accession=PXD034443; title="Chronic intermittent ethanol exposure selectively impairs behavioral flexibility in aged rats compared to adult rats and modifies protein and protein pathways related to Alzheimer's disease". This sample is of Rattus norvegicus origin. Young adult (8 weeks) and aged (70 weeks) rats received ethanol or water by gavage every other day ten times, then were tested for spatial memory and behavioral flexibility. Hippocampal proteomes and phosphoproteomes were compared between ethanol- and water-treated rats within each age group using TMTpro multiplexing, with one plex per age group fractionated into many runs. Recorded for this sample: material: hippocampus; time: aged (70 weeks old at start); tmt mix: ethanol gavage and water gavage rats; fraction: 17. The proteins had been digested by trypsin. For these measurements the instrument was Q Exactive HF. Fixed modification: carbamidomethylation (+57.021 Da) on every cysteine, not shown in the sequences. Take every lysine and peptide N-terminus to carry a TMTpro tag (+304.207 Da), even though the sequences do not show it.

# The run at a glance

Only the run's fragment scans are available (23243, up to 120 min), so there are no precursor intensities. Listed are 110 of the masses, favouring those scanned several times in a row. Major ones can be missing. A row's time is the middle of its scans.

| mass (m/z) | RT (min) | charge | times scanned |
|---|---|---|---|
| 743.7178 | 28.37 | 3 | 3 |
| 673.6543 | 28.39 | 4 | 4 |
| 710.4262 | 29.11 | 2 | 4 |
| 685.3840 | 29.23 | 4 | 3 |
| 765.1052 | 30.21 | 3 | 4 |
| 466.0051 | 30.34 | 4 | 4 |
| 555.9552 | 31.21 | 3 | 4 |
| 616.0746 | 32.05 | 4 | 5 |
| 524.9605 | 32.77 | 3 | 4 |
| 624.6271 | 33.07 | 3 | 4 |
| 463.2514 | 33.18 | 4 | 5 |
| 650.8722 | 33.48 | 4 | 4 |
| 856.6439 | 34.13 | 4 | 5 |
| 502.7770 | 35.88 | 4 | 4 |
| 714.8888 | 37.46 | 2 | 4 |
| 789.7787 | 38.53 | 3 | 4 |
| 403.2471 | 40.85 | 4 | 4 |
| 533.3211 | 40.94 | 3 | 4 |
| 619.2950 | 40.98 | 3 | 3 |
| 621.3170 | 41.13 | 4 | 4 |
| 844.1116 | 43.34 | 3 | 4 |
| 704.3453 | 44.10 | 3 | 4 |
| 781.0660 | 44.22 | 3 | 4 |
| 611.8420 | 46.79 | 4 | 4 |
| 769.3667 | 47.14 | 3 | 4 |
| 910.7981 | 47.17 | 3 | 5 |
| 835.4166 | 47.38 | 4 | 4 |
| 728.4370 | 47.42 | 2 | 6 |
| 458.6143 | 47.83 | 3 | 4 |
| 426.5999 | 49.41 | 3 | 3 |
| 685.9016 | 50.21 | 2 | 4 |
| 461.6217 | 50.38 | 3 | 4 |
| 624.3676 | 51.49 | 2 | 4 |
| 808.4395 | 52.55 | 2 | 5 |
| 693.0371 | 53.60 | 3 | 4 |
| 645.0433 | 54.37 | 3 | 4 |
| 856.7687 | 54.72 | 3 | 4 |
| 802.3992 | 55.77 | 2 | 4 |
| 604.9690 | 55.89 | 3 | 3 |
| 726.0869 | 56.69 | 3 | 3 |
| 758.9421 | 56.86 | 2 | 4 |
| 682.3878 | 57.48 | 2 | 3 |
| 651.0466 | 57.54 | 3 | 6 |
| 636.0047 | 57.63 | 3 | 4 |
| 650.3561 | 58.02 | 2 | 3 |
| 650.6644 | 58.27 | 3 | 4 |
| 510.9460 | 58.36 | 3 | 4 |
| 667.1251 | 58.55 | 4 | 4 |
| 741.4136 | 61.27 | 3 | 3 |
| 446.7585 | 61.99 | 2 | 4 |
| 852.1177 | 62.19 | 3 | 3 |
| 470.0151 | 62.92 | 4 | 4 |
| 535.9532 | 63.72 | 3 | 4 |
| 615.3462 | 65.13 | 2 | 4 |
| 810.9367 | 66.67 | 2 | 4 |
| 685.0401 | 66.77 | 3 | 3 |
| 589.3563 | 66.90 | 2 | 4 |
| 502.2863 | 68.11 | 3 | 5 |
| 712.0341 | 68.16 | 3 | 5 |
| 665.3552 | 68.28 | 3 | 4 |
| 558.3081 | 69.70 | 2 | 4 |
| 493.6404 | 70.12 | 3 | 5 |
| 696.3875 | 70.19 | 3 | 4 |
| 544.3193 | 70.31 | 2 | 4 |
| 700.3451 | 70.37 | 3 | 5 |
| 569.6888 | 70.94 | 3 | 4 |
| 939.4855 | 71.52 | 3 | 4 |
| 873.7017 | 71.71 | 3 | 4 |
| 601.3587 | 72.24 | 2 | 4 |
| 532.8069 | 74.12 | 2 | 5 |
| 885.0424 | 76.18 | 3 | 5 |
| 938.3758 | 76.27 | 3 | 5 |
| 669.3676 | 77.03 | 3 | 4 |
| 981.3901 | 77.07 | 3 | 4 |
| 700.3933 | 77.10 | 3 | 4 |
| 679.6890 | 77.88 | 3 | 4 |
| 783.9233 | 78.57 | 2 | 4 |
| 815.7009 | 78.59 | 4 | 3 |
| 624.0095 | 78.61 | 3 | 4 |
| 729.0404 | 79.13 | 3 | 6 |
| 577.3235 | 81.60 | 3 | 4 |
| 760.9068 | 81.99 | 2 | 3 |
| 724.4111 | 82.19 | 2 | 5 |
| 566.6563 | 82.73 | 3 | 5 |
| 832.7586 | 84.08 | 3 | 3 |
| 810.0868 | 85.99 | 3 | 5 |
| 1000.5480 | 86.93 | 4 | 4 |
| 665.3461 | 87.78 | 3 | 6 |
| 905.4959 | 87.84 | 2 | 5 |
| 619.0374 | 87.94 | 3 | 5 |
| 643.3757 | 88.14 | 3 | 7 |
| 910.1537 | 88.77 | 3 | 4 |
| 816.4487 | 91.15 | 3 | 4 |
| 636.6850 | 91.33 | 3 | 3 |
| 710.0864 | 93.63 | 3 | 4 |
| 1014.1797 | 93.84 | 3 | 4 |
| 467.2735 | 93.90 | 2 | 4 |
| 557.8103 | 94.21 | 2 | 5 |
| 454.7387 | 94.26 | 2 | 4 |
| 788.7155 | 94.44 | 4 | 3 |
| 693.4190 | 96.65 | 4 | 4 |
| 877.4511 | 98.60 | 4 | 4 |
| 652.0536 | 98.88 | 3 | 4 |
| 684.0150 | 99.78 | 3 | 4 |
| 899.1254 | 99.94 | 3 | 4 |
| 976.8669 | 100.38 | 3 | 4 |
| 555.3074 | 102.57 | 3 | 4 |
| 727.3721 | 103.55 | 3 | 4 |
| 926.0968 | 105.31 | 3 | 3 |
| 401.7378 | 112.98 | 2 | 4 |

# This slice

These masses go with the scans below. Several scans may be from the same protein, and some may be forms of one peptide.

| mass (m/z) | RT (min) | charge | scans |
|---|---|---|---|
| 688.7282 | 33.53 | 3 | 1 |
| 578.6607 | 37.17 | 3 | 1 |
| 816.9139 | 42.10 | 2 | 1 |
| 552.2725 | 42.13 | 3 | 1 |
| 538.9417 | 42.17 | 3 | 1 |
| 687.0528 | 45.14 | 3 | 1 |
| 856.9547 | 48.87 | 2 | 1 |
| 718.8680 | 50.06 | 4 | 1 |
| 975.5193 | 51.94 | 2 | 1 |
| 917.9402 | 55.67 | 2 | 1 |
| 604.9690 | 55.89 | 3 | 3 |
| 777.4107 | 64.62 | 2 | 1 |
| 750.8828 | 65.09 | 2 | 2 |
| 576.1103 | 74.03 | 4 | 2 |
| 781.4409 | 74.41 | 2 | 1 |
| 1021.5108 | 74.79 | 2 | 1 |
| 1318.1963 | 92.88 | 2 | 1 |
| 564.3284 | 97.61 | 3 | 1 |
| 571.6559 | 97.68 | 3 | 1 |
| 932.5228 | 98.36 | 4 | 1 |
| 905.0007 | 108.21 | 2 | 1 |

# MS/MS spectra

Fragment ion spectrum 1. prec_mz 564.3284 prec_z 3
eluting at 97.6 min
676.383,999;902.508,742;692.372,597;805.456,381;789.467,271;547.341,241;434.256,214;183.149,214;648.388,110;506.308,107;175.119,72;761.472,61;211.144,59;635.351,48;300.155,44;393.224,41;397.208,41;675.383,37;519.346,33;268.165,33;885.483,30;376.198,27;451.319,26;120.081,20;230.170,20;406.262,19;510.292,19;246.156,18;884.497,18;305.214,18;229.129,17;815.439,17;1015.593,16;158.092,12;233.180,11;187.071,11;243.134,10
Best candidate: EIEIPLGELFAR
Confidence: 99%
Peak annotations:
120.081: Imm-F
158.092: y1-NH3
175.119: y1
183.149: internal IP-CO
187.071: internal GE
211.144: internal IP
229.129: y2-NH3
243.134: internal IE
246.156: y2
268.165: internal PLG
300.155: internal LGE
305.214: whole tag
376.198: y3-NH3
393.224: y3
397.208: internal PLGE
406.262: a1
434.256: b1
506.308: y4
510.292: internal PLGEL
519.346: a2
547.341: b2
635.351: y5
648.388: a3
676.383: b3
692.372: y6
761.472: a4
789.467: b4
805.456: y7
884.497: y8-H2O
885.483: y8-NH3
902.508: y8
1015.593: y9

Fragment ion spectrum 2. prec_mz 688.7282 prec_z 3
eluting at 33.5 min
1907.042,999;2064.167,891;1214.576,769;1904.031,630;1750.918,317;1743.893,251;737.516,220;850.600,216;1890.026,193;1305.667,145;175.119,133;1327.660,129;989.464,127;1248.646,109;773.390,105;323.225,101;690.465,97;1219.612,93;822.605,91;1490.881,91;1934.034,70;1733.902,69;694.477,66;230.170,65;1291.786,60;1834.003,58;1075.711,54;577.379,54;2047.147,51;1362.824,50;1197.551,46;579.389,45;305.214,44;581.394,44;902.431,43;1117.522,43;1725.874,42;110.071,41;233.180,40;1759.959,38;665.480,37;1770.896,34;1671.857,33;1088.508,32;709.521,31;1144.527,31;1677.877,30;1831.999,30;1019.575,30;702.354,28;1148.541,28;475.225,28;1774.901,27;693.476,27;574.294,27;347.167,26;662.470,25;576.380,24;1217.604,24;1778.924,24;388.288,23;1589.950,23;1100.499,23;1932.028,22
Best candidate: KIPQSEAQVQGDR
Confidence: 99%
Peak annotations:
175.119: y1
305.214: whole tag
347.167: y3
475.225: y4
574.294: y5
702.354: y6
709.521: a1
737.516: b1
773.390: y7
822.605: a2
850.600: b2
902.431: y8
989.464: y9
1075.711: b4
1100.499: y10-NH3
1117.522: y10
1197.551: y11-NH3
1214.576: y11
1291.786: b6
1327.660: y12
1362.824: b7
1490.881: b8
1589.950: b9
2064.167: p

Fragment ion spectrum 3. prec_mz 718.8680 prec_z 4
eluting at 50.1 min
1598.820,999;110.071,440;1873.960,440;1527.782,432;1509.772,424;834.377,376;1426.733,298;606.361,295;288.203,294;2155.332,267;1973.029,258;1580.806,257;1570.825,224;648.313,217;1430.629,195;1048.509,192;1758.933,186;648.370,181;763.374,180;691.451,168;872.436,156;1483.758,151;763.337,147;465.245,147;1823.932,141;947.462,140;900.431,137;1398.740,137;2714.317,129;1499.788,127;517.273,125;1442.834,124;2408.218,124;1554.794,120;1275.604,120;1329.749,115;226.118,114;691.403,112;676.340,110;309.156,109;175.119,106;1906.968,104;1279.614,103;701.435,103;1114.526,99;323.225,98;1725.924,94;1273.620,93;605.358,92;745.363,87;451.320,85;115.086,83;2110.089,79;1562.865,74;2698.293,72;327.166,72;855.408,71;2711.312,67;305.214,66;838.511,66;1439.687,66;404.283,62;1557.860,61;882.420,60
Best candidate: TLAAHDRDNQTAPQTLADMGGDLR picked at isotope +1
Confidence: 90%
Peak annotations:
110.071: Imm-H
175.119: y1
226.118: internal PQ
288.203: y2
305.214: whole tag
309.156: internal PQT-H2O
327.166: internal PQT
517.273: y5
648.313: y6
763.337: y7
834.377: y8
947.462: y9
1048.509: y10
1273.620: y12
1398.740: a10
1426.733: b10
1499.788: a11
1509.772: b11-H2O
1527.782: b11
1570.825: a12
1580.806: b12-H2O
1598.820: b12
1823.932: b14
1906.968: b15-H2O

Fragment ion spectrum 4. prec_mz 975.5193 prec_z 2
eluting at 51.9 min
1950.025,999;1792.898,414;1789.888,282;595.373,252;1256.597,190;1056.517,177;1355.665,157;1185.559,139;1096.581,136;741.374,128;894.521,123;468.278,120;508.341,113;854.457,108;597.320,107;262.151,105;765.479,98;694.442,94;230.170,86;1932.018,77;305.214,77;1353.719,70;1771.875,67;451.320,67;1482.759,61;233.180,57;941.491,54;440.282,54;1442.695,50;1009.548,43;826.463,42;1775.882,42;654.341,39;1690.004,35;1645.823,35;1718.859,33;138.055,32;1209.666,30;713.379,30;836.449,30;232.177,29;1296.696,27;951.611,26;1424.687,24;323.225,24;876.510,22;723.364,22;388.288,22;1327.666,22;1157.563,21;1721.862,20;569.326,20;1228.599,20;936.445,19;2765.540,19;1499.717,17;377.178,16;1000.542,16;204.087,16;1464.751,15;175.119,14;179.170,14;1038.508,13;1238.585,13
Best candidate: YEGSISDEAVSGK
Confidence: 99%
Peak annotations:
305.214: whole tag
440.282: a1
451.320: y1
468.278: b1
508.341: y2
569.326: a2
595.373: y3
597.320: b2
654.341: b3
694.442: y4
713.379: a4
723.364: b4-H2O
741.374: b4
765.479: y5
826.463: a5
836.449: b5-H2O
854.457: b5
876.510: y6-H2O
894.521: y6
941.491: b6
1009.548: y7
1038.508: b7-H2O
1056.517: b7
1096.581: y8
1157.563: a8
1185.559: b8
1209.666: y9
1228.599: a9
1238.585: b9-H2O
1256.597: b9
1296.696: y10
1327.666: a10
1353.719: y11
1355.665: b10
1424.687: b11-H2O
1442.695: b11
1464.751: y12-H2O
1482.759: y12
1499.717: b12
1950.025: p

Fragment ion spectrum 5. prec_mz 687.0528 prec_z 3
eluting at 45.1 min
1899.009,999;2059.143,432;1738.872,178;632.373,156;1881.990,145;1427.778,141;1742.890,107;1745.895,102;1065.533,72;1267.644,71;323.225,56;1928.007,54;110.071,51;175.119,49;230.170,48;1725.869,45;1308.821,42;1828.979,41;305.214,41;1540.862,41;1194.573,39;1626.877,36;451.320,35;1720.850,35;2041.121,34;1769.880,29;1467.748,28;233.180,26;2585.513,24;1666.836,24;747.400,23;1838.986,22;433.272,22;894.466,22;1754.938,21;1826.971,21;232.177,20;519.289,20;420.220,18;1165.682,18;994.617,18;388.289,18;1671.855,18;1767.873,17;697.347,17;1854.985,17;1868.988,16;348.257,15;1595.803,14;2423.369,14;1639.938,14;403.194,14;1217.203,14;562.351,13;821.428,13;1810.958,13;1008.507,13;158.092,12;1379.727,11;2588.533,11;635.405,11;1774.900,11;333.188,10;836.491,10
Best candidate: QKEGNFDIVSGTR
Confidence: 99%
Peak annotations:
158.092: y1-NH3
175.119: y1
305.214: whole tag
333.188: y3
403.194: y4-NH3
420.220: y4
433.272: b1
519.289: y5
632.373: y6
747.400: y7
894.466: y8
994.617: b3
1008.507: y9
1065.533: y10
1165.682: b5
1194.573: y11
1427.778: b7
1540.862: b8
1626.877: y12
1639.938: b9
2059.143: p

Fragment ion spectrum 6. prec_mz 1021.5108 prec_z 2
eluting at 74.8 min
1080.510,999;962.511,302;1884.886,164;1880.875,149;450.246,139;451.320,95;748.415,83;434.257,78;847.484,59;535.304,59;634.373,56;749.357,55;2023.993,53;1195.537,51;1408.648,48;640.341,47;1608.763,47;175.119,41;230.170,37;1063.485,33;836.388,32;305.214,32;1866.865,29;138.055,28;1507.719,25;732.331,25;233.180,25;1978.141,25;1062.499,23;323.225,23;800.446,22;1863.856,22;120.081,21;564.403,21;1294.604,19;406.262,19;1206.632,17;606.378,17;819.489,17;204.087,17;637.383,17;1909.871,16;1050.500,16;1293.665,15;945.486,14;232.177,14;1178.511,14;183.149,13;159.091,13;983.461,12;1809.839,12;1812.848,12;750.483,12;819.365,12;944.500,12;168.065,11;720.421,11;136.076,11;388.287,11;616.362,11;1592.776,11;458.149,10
Best candidate: ETVNVDPFSPSDQFR
Confidence: 99%
Peak annotations:
120.081: Imm-F
175.119: y1
305.214: whole tag
406.262: a1
434.257: b1
450.246: y3
535.304: b2
606.378: a3
616.362: b3-H2O
634.373: b3
720.421: a4
732.331: y6-NH3
748.415: b4
749.357: y6
819.365: y7-NH3
819.489: a5
836.388: y7
847.484: b5
944.500: b6-H2O
945.486: b6-NH3
962.511: b6
983.461: y8
1062.499: y9-H2O
1063.485: y9-NH3
1080.510: y9
1178.511: y10-NH3
1195.537: y10
1206.632: b8
1293.665: b9
1294.604: y11
1408.648: y12
1507.719: y13
1592.776: b12
1608.763: y14

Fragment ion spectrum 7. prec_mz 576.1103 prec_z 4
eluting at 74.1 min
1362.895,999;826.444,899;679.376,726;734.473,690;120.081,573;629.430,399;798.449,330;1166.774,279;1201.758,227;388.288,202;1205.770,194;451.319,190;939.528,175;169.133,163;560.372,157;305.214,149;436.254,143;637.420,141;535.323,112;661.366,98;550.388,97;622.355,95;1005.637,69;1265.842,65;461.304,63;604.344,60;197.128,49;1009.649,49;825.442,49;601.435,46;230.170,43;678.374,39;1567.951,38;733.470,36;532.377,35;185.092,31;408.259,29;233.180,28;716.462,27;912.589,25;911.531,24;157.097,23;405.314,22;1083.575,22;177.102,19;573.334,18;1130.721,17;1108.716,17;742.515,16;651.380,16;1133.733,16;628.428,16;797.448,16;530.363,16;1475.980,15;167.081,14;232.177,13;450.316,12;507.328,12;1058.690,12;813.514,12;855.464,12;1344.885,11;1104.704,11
Best candidate: MVSGFIPVKPSVK
Confidence: 99%
Peak annotations:
120.081: Imm-F
157.097: internal PS-CO
167.081: internal PS-H2O
169.133: internal PV-CO
185.092: internal PS
197.128: internal PV
305.214: whole tag
408.259: a1
436.254: b1
451.319: y1
507.328: a2
530.363: internal KP
532.377: y2-H2O
535.323: b2
550.388: y2
604.344: b3-H2O
622.355: b3
629.430: internal PVK
637.420: y3
651.380: a4
661.366: b4-H2O
679.376: b4
716.462: y4-H2O
734.473: y4
742.515: internal IPVK
798.449: a5
813.514: internal PVKPS
826.444: b5
911.531: a6
912.589: internal PVKPSV
939.528: b6
1166.774: y5
1265.842: y6
1344.885: y7-H2O
1362.895: y7
1475.980: y8
1567.951: b9

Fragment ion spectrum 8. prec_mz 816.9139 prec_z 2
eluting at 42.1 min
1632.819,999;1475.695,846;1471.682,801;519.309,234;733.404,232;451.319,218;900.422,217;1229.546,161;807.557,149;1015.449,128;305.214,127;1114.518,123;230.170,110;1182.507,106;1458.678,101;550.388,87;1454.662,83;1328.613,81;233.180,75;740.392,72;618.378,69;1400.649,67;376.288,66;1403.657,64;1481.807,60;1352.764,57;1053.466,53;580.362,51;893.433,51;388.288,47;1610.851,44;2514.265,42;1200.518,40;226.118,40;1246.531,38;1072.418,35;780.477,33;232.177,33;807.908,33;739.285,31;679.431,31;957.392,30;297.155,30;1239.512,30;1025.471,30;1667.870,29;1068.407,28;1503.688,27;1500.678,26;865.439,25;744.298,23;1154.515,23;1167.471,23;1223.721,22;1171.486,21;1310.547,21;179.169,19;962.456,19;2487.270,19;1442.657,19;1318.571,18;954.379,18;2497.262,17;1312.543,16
Best candidate: VDVDCCEK
Confidence: 99%
Peak annotations:
305.214: whole tag
376.288: a1
451.319: y1
519.309: b2
580.362: y2
618.378: b3
733.404: b4
740.392: y3
807.908: p-H2O++
865.439: a5
893.433: b5
900.422: y4
1015.449: y5
1025.471: a6
1053.466: b6
1114.518: y6
1154.515: a7
1182.507: b7
1229.546: y7
1632.819: p

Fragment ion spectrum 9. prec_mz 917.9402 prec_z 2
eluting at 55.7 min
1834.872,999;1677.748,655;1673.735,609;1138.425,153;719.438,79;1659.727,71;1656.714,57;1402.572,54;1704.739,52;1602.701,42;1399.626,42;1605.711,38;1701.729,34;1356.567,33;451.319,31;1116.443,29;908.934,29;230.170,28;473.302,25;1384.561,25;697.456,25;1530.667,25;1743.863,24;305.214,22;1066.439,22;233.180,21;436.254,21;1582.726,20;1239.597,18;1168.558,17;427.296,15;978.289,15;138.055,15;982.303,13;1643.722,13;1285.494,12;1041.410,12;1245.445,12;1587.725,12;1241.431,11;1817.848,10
Best candidate: MCASSCDFVK plus a sodium ion in place of a proton (+21.982 Da), site not determined
Confidence: 40%
Competing matches: anything else, probability 60%
Peak annotations:
305.214: whole tag
436.254: b1
451.319: y1
697.456: y3
908.934: p-H2O++
1138.425: b7
1168.558: y7
1239.597: y8
1285.494: b8
1356.567: a9
1384.561: b9
1399.626: y9
1834.872: p

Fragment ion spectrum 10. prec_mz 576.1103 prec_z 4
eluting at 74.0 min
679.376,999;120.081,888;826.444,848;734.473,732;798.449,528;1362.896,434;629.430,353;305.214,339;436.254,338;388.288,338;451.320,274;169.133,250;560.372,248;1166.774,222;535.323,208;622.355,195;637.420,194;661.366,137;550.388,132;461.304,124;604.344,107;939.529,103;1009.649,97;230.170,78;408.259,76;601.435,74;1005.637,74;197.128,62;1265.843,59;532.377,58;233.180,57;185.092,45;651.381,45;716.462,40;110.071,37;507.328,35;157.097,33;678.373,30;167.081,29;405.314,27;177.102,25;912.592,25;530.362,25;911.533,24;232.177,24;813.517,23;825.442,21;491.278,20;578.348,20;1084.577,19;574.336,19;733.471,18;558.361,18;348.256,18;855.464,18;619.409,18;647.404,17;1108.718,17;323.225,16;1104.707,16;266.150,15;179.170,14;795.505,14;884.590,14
The same precursor as scan 7 and at about the same time. Shared peaks include that scan's b6, y1, y2, y3, y4, y5, y6 and y7.
Best candidate: MVSGFIPVKPSVK
Confidence: 99%
Peak annotations:
120.081: Imm-F
157.097: internal PS-CO
167.081: internal PS-H2O
169.133: internal PV-CO
185.092: internal PS
197.128: internal PV
305.214: whole tag
408.259: a1
436.254: b1
451.320: y1
507.328: a2
530.362: internal KP
532.377: y2-H2O
535.323: b2
550.388: y2
604.344: b3-H2O
619.409: y3-H2O
622.355: b3
629.430: internal PVK
637.420: y3
651.381: a4
661.366: b4-H2O
679.376: b4
716.462: y4-H2O
734.473: y4
798.449: a5
813.517: internal PVKPS
826.444: b5
911.533: a6
939.529: b6
1166.774: y5
1265.843: y6
1362.896: y7

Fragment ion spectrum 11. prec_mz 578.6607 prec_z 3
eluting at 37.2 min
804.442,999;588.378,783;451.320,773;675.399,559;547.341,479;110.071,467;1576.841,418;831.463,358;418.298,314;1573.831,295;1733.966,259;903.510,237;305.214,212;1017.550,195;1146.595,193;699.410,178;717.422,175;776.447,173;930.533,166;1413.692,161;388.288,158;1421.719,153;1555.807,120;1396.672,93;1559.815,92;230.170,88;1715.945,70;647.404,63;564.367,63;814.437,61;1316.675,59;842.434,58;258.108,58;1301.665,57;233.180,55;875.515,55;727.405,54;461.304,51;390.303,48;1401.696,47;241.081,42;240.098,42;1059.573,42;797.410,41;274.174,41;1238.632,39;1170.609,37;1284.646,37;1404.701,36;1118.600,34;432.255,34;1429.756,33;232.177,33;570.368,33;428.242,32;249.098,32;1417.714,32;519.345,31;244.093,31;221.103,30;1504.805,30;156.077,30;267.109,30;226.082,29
Best candidate: LEQEVNEHK
Confidence: 99%
Peak annotations:
110.071: Imm-H
226.082: internal NE-H2O
240.098: internal EQ-H2O
244.093: internal NE
249.098: internal EH-H2O
258.108: internal EQ
267.109: internal EH
305.214: whole tag
390.303: a1
418.298: b1
451.320: y1
519.345: a2
547.341: b2
570.368: y2-H2O
588.378: y2
647.404: a3
675.399: b3
699.410: y3-H2O
717.422: y3
776.447: a4
804.442: b4
814.437: y4-NH3
831.463: y4
875.515: a5
903.510: b5
930.533: y5
1017.550: b6
1059.573: y6
1118.600: a7
1146.595: b7
1170.609: y7-NH3
1316.675: y8
1733.966: p

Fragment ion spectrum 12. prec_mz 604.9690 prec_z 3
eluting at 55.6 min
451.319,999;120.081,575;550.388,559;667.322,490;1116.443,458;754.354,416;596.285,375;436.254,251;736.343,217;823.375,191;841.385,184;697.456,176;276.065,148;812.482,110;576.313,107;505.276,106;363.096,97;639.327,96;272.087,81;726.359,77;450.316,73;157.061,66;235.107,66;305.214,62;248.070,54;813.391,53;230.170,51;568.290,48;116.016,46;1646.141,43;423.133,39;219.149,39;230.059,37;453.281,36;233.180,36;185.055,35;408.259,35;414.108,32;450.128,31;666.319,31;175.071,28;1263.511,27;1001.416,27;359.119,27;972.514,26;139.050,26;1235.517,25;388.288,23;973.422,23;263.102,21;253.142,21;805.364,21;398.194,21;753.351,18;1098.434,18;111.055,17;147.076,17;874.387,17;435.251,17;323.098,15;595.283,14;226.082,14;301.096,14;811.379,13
Best candidate: MCASSCDFVK
Confidence: 99%
Peak annotations:
120.081: Imm-F
147.076: internal SS-CO
157.061: internal SS-H2O
175.071: internal SS
230.059: internal SC-H2O
235.107: internal DF-CO
248.070: internal SC
263.102: internal DF
276.065: internal CD
305.214: whole tag
363.096: internal SCD
408.259: a1
423.133: internal CDF
436.254: b1
450.128: internal SSCD
451.319: y1
550.388: y2
568.290: a2
596.285: b2
639.327: a3
667.322: b3
697.456: y3
726.359: a4
736.343: b4-H2O
754.354: b4
812.482: y4
813.391: a5
823.375: b5-H2O
841.385: b5
972.514: y5
973.422: a6
1001.416: b6
1098.434: b7-H2O
1116.443: b7
1235.517: a8
1263.511: b8

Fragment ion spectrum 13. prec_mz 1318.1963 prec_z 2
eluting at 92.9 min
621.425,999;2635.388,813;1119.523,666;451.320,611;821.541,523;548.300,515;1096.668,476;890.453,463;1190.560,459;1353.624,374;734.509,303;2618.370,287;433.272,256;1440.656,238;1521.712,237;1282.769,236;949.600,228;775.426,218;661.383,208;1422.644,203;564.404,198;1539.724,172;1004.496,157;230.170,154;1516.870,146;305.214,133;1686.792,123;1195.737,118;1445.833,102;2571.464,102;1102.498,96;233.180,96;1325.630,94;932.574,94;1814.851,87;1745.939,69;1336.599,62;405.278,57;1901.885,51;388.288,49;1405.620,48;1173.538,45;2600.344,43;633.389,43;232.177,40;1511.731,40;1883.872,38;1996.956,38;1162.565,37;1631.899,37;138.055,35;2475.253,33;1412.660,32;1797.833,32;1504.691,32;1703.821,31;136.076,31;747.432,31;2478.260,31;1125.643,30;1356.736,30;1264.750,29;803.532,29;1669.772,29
Best candidate: QDLNDNDAYSVFQSIGLK
Confidence: 99%
Peak annotations:
136.076: Imm-Y
305.214: whole tag
405.278: a1
433.272: b1
451.320: y1
548.300: b2
564.404: y2
621.425: y3
633.389: a3
661.383: b3
734.509: y4
747.432: a4
775.426: b4
803.532: y5-H2O
821.541: y5
890.453: b5
932.574: y6-NH3
949.600: y6
1004.496: b6
1096.668: y7
1102.498: b7-NH3
1119.523: b7
1162.565: a8
1173.538: b8-NH3
1190.560: b8
1195.737: y8
1264.750: y9-H2O
1282.769: y9
1325.630: a9
1336.599: b9-NH3
1353.624: b9
1412.660: a10
1422.644: b10-H2O
1440.656: b10
1445.833: y10
1511.731: a11
1516.870: y11
1521.712: b11-H2O
1539.724: b11
1631.899: y12
1669.772: b12-NH3
1686.792: b12
1745.939: y13
1797.833: b13-NH3
1814.851: b13
1883.872: b14-H2O
1901.885: b14
1996.956: b15-H2O
2635.388: p

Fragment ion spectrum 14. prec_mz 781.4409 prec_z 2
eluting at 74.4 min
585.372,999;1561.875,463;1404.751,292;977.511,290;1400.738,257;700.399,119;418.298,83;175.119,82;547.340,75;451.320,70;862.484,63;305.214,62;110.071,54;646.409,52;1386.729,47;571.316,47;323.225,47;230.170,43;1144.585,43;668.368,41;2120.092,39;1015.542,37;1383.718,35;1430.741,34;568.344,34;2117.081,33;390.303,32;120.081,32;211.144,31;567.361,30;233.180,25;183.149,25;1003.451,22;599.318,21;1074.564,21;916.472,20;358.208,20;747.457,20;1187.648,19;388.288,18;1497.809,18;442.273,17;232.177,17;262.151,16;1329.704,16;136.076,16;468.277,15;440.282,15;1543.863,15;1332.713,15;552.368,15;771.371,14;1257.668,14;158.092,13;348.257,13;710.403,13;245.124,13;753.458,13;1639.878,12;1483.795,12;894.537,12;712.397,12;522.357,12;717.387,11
Best candidate: LEVTDDPLLSR
Confidence: 99%
Peak annotations:
158.092: y1-NH3
175.119: y1
183.149: internal PL-CO
211.144: internal PL
245.124: y2-NH3
262.151: y2
305.214: whole tag
358.208: y3-NH3
390.303: a1
418.298: b1
547.340: b2
567.361: y5-H2O
568.344: y5-NH3
585.372: y5
646.409: b3
700.399: y6
747.457: b4
862.484: b5
916.472: y8
977.511: b6
1015.542: y9
1074.564: b7
1144.585: y10
1187.648: b8
1561.875: p

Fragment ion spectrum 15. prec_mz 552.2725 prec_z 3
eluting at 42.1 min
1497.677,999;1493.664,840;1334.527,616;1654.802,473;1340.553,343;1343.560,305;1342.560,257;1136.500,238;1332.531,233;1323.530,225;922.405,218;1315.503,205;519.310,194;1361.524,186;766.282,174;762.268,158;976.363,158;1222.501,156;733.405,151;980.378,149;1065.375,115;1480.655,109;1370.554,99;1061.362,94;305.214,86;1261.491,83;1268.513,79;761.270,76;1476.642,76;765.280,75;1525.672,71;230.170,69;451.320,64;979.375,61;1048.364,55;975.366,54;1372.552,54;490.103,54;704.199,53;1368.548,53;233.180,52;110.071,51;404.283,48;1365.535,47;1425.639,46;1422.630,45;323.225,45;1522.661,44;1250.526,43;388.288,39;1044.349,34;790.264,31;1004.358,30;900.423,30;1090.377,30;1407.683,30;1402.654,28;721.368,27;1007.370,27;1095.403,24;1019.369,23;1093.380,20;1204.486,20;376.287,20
Best candidate: VDVDCCEK plus a sodium ion in place of a proton (+21.982 Da), site not determined
Confidence: 30%
Competing matches: anything else, probability 70%
Peak annotations:
305.214: whole tag
376.287: a1
404.283: b1
451.320: y1
519.310: b2
733.405: b4
922.405: y4
1136.500: y6
1204.486: b7
1654.802: p

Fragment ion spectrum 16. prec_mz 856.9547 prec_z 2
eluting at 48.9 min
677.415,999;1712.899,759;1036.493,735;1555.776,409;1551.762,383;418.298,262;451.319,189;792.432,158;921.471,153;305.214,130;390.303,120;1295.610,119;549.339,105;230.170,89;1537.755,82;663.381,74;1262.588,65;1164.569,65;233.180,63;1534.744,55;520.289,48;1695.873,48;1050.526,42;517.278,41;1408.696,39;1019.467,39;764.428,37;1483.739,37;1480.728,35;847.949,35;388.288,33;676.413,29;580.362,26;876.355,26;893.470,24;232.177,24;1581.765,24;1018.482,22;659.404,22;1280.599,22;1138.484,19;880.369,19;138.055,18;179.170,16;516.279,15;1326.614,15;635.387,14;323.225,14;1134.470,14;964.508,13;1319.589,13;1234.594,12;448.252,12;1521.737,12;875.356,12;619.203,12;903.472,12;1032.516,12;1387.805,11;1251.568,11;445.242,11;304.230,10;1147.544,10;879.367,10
Best candidate: IMNEEDPEK
Confidence: 99%
Peak annotations:
305.214: whole tag
390.303: a1
418.298: b1
451.319: y1
549.339: b2
580.362: y2
635.387: a3
659.404: y3-H2O
663.381: b3
677.415: y3
847.949: p-H2O++
893.470: a5
921.471: b5
1018.482: b6-H2O
1019.467: b6-NH3
1032.516: y6-H2O
1036.493: b6
1050.526: y6
1147.544: y7-NH3
1164.569: y7
1234.594: a8
1262.588: b8
1295.610: y8
1712.899: p

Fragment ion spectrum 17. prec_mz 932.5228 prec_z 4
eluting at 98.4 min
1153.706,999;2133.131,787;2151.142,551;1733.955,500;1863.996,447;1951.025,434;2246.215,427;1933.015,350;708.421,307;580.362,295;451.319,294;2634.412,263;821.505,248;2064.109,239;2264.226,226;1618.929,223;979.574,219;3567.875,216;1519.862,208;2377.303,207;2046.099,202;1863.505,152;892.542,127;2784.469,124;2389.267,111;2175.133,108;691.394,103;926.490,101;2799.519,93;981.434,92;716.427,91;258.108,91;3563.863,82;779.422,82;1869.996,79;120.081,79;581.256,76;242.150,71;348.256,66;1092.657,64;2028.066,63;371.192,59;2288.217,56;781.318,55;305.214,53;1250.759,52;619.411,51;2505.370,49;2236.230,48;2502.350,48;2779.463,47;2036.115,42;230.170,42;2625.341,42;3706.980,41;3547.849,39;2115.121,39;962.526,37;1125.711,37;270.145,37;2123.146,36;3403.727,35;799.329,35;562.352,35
Best candidate: LESSKPPGDVDMSLSLLQEISALQEK
Confidence: 90%
Peak annotations:
305.214: whole tag
371.192: internal LQE
451.319: y1
562.352: y2-H2O
580.362: y2
581.256: internal PPGDVD
691.394: y3-NH3
708.421: y3
821.505: y4
892.542: y5
979.574: y6
1092.657: y7
1125.711: a5
1153.706: b5
1250.759: b6
1519.862: b9
1618.929: b10
1733.955: b11

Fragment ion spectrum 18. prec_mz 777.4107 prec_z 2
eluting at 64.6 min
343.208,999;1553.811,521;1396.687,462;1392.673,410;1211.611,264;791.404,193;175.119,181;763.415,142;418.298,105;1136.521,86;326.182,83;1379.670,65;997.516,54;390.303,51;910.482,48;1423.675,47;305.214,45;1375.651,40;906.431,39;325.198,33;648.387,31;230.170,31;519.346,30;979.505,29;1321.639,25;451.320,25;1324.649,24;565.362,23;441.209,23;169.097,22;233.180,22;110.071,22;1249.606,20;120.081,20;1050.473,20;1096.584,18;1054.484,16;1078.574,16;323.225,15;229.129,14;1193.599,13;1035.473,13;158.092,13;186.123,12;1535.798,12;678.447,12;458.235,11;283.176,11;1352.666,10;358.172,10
Best candidate: ITEDFSVDPAR
Confidence: 99%
Peak annotations:
120.081: Imm-F
158.092: y1-NH3
169.097: internal PA
175.119: y1
229.129: y2-NH3
305.214: whole tag
325.198: y3-H2O
326.182: y3-NH3
343.208: y3
390.303: a1
418.298: b1
441.209: y4-NH3
458.235: y4
519.346: b2
648.387: b3
763.415: b4
791.404: y7
906.431: y8
910.482: b5
979.505: b6-H2O
997.516: b6
1035.473: y9
1078.574: b7-H2O
1096.584: b7
1136.521: y10
1193.599: b8-H2O
1211.611: b8
1553.811: p

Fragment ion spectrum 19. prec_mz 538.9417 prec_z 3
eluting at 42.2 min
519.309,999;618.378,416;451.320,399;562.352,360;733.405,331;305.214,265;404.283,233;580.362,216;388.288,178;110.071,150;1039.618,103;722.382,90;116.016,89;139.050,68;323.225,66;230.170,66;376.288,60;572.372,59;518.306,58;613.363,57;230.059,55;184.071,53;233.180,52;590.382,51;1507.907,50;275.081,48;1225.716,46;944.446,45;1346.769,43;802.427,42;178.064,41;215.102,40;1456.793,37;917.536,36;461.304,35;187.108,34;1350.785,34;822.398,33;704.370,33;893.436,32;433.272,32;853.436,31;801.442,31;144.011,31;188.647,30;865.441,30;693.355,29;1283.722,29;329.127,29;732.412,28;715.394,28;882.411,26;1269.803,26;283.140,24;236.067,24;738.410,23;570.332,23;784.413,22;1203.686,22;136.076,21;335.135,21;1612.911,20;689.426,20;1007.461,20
Against scan 8, this peptide measures about 18.01 Da lighter. Recurring here: that scan's b2, b3, b4, b5 and y1. Shifted by that mass: that scan's y2 to 562.352, y3 to 722.382, y4 to 882.411.
Best candidate: VDVDCCE[-18.0106]K
Confidence: 90%
Peak annotations:
187.108: internal DV-CO
215.102: internal DV
305.214: whole tag
376.288: a1
404.283: b1
451.320: y1
519.309: b2
562.352: y2
590.382: a3
618.378: b3
704.370: y3-H2O
715.394: b4-H2O
722.382: y3
733.405: b4
865.441: a5
882.411: y4
893.436: b5

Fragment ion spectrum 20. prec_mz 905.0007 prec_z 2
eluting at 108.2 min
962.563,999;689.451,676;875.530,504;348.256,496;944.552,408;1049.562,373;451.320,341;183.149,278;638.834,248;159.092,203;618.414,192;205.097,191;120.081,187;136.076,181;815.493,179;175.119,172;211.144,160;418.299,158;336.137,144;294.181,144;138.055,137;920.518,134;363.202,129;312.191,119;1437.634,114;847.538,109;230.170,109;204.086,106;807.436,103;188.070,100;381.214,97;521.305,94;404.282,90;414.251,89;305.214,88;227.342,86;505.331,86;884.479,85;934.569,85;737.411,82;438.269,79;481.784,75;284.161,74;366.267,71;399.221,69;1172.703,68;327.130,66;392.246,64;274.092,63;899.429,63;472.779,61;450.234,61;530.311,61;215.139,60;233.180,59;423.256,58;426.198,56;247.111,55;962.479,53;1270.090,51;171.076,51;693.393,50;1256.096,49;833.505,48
Best candidate: ISLAWSPITSLMW
Confidence: 99%
Peak annotations:
159.092: Imm-W
205.097: y1
294.181: internal PIT-H2O
305.214: whole tag
312.191: internal PIT
336.137: y2
399.221: internal SPIT
418.299: b1
505.331: b2
618.414: b3
689.451: b4
847.538: a5
875.530: b5
934.569: a6
944.552: b6-H2O
962.563: b6
1172.703: b8

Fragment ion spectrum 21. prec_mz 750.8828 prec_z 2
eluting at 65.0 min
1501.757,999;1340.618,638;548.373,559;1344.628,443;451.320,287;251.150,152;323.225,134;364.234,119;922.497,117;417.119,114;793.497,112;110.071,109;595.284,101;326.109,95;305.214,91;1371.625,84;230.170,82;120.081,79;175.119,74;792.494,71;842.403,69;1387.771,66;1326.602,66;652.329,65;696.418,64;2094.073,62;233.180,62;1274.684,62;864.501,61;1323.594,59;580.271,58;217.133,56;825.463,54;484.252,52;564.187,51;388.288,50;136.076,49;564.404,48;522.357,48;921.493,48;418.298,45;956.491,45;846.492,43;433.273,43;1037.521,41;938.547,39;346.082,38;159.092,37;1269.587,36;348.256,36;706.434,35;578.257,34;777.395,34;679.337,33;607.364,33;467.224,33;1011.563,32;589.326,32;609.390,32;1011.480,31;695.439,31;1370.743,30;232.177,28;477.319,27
Best candidate: CDVYLWGAGR
Confidence: 90%
Peak annotations:
136.076: Imm-Y
159.092: Imm-W
175.119: y1
305.214: whole tag
580.271: b2
679.337: b3
842.403: b4
921.493: y8

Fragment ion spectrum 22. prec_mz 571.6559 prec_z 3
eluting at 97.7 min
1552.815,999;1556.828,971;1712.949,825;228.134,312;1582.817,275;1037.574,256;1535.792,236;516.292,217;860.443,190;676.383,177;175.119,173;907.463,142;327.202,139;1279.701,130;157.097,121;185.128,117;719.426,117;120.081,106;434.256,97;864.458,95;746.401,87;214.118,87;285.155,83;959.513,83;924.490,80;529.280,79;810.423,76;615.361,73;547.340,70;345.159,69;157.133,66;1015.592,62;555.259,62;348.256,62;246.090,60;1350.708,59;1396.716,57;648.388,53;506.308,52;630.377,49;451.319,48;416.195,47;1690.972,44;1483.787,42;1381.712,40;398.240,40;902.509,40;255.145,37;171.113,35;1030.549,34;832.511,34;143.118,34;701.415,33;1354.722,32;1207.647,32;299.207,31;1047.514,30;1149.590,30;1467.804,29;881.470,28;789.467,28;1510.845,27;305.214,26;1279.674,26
Best candidate: unassigned

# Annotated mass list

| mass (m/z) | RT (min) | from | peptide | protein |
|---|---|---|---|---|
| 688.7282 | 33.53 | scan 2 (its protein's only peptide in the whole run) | KIPQSEAQVQGDR | Frmpd3 (rests on one peptide) |
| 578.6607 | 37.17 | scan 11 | LEQEVNEHK | Rock1 |
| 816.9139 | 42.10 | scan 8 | VDVDCCEK | Ly6h |
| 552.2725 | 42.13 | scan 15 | VDVDCCEK with a sodium ion in place of a proton (+21.982 Da); the site is not settled (only a guess) | Ly6h, if the peptide is right |
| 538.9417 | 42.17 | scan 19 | VDVDCCE[-18.0106]K | Ly6h |
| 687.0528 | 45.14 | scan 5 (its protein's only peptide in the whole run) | QKEGNFDIVSGTR | Dolichol-phosphate mannosyltransferase subunit 1 (A6JXN6) (rests on one peptide) |
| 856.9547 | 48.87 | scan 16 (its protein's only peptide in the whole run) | IMNEEDPEK | Ccdc47 (rests on one peptide) |
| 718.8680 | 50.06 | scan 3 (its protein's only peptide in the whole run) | TLAAHDRDNQTAPQTLADMGGDLR picked at isotope +1 | Herc1 (rests on one peptide) |
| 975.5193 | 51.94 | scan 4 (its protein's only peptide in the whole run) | YEGSISDEAVSGK | Nsmf (rests on one peptide) |
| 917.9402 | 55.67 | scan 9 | MCASSCDFVK with a sodium ion in place of a proton (+21.982 Da); the site is not settled (only a guess) | Ly6h, if the peptide is right |
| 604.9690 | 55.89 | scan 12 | MCASSCDFVK | Ly6h |
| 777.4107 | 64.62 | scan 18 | ITEDFSVDPAR | Pdxp |
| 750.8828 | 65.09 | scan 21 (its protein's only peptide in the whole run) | CDVYLWGAGR | Herc1 (rests on one peptide) |
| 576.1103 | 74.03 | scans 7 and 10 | MVSGFIPVKPSVK | A1m |
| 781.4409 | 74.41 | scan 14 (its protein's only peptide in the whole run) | LEVTDDPLLSR | Mxra8 (rests on one peptide) |
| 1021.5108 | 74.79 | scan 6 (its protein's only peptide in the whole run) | ETVNVDPFSPSDQFR | Sec16a (rests on one peptide) |
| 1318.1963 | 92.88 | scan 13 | QDLNDNDAYSVFQSIGLK | A1m |
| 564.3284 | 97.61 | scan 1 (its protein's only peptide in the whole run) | EIEIPLGELFAR | Fbxo41 (rests on one peptide) |
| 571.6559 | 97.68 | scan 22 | unknown | - |
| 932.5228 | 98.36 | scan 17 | LESSKPPGDVDMSLSLLQEISALQEK | Clip1 |
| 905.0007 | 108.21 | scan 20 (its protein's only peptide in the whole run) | ISLAWSPITSLMW | Mios (rests on one peptide) |

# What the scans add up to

- Scans 3 and 21: 2 peptides of HECT and RLD domain containing E3 ubiquitin protein ligase family member 1 (Herc1, A0A0G2JTT6). These scans cover residues 3402-3425 and 4005-4014 of its 4869 residues.
- Scans 7, 10 and 13: 2 peptides of Alpha-1-macroglobulin (A1m, Q63041). These scans cover residues 659-676 and 1409-1421 of its 1500 residues.
- Scans 8, 12 and 19: 2 peptides of Lymphocyte antigen 6H (Ly6h, F1LNW6). These scans cover residues 253-262 and 281-288 of its 321 residues. Scans 9 and 15 may belong here too.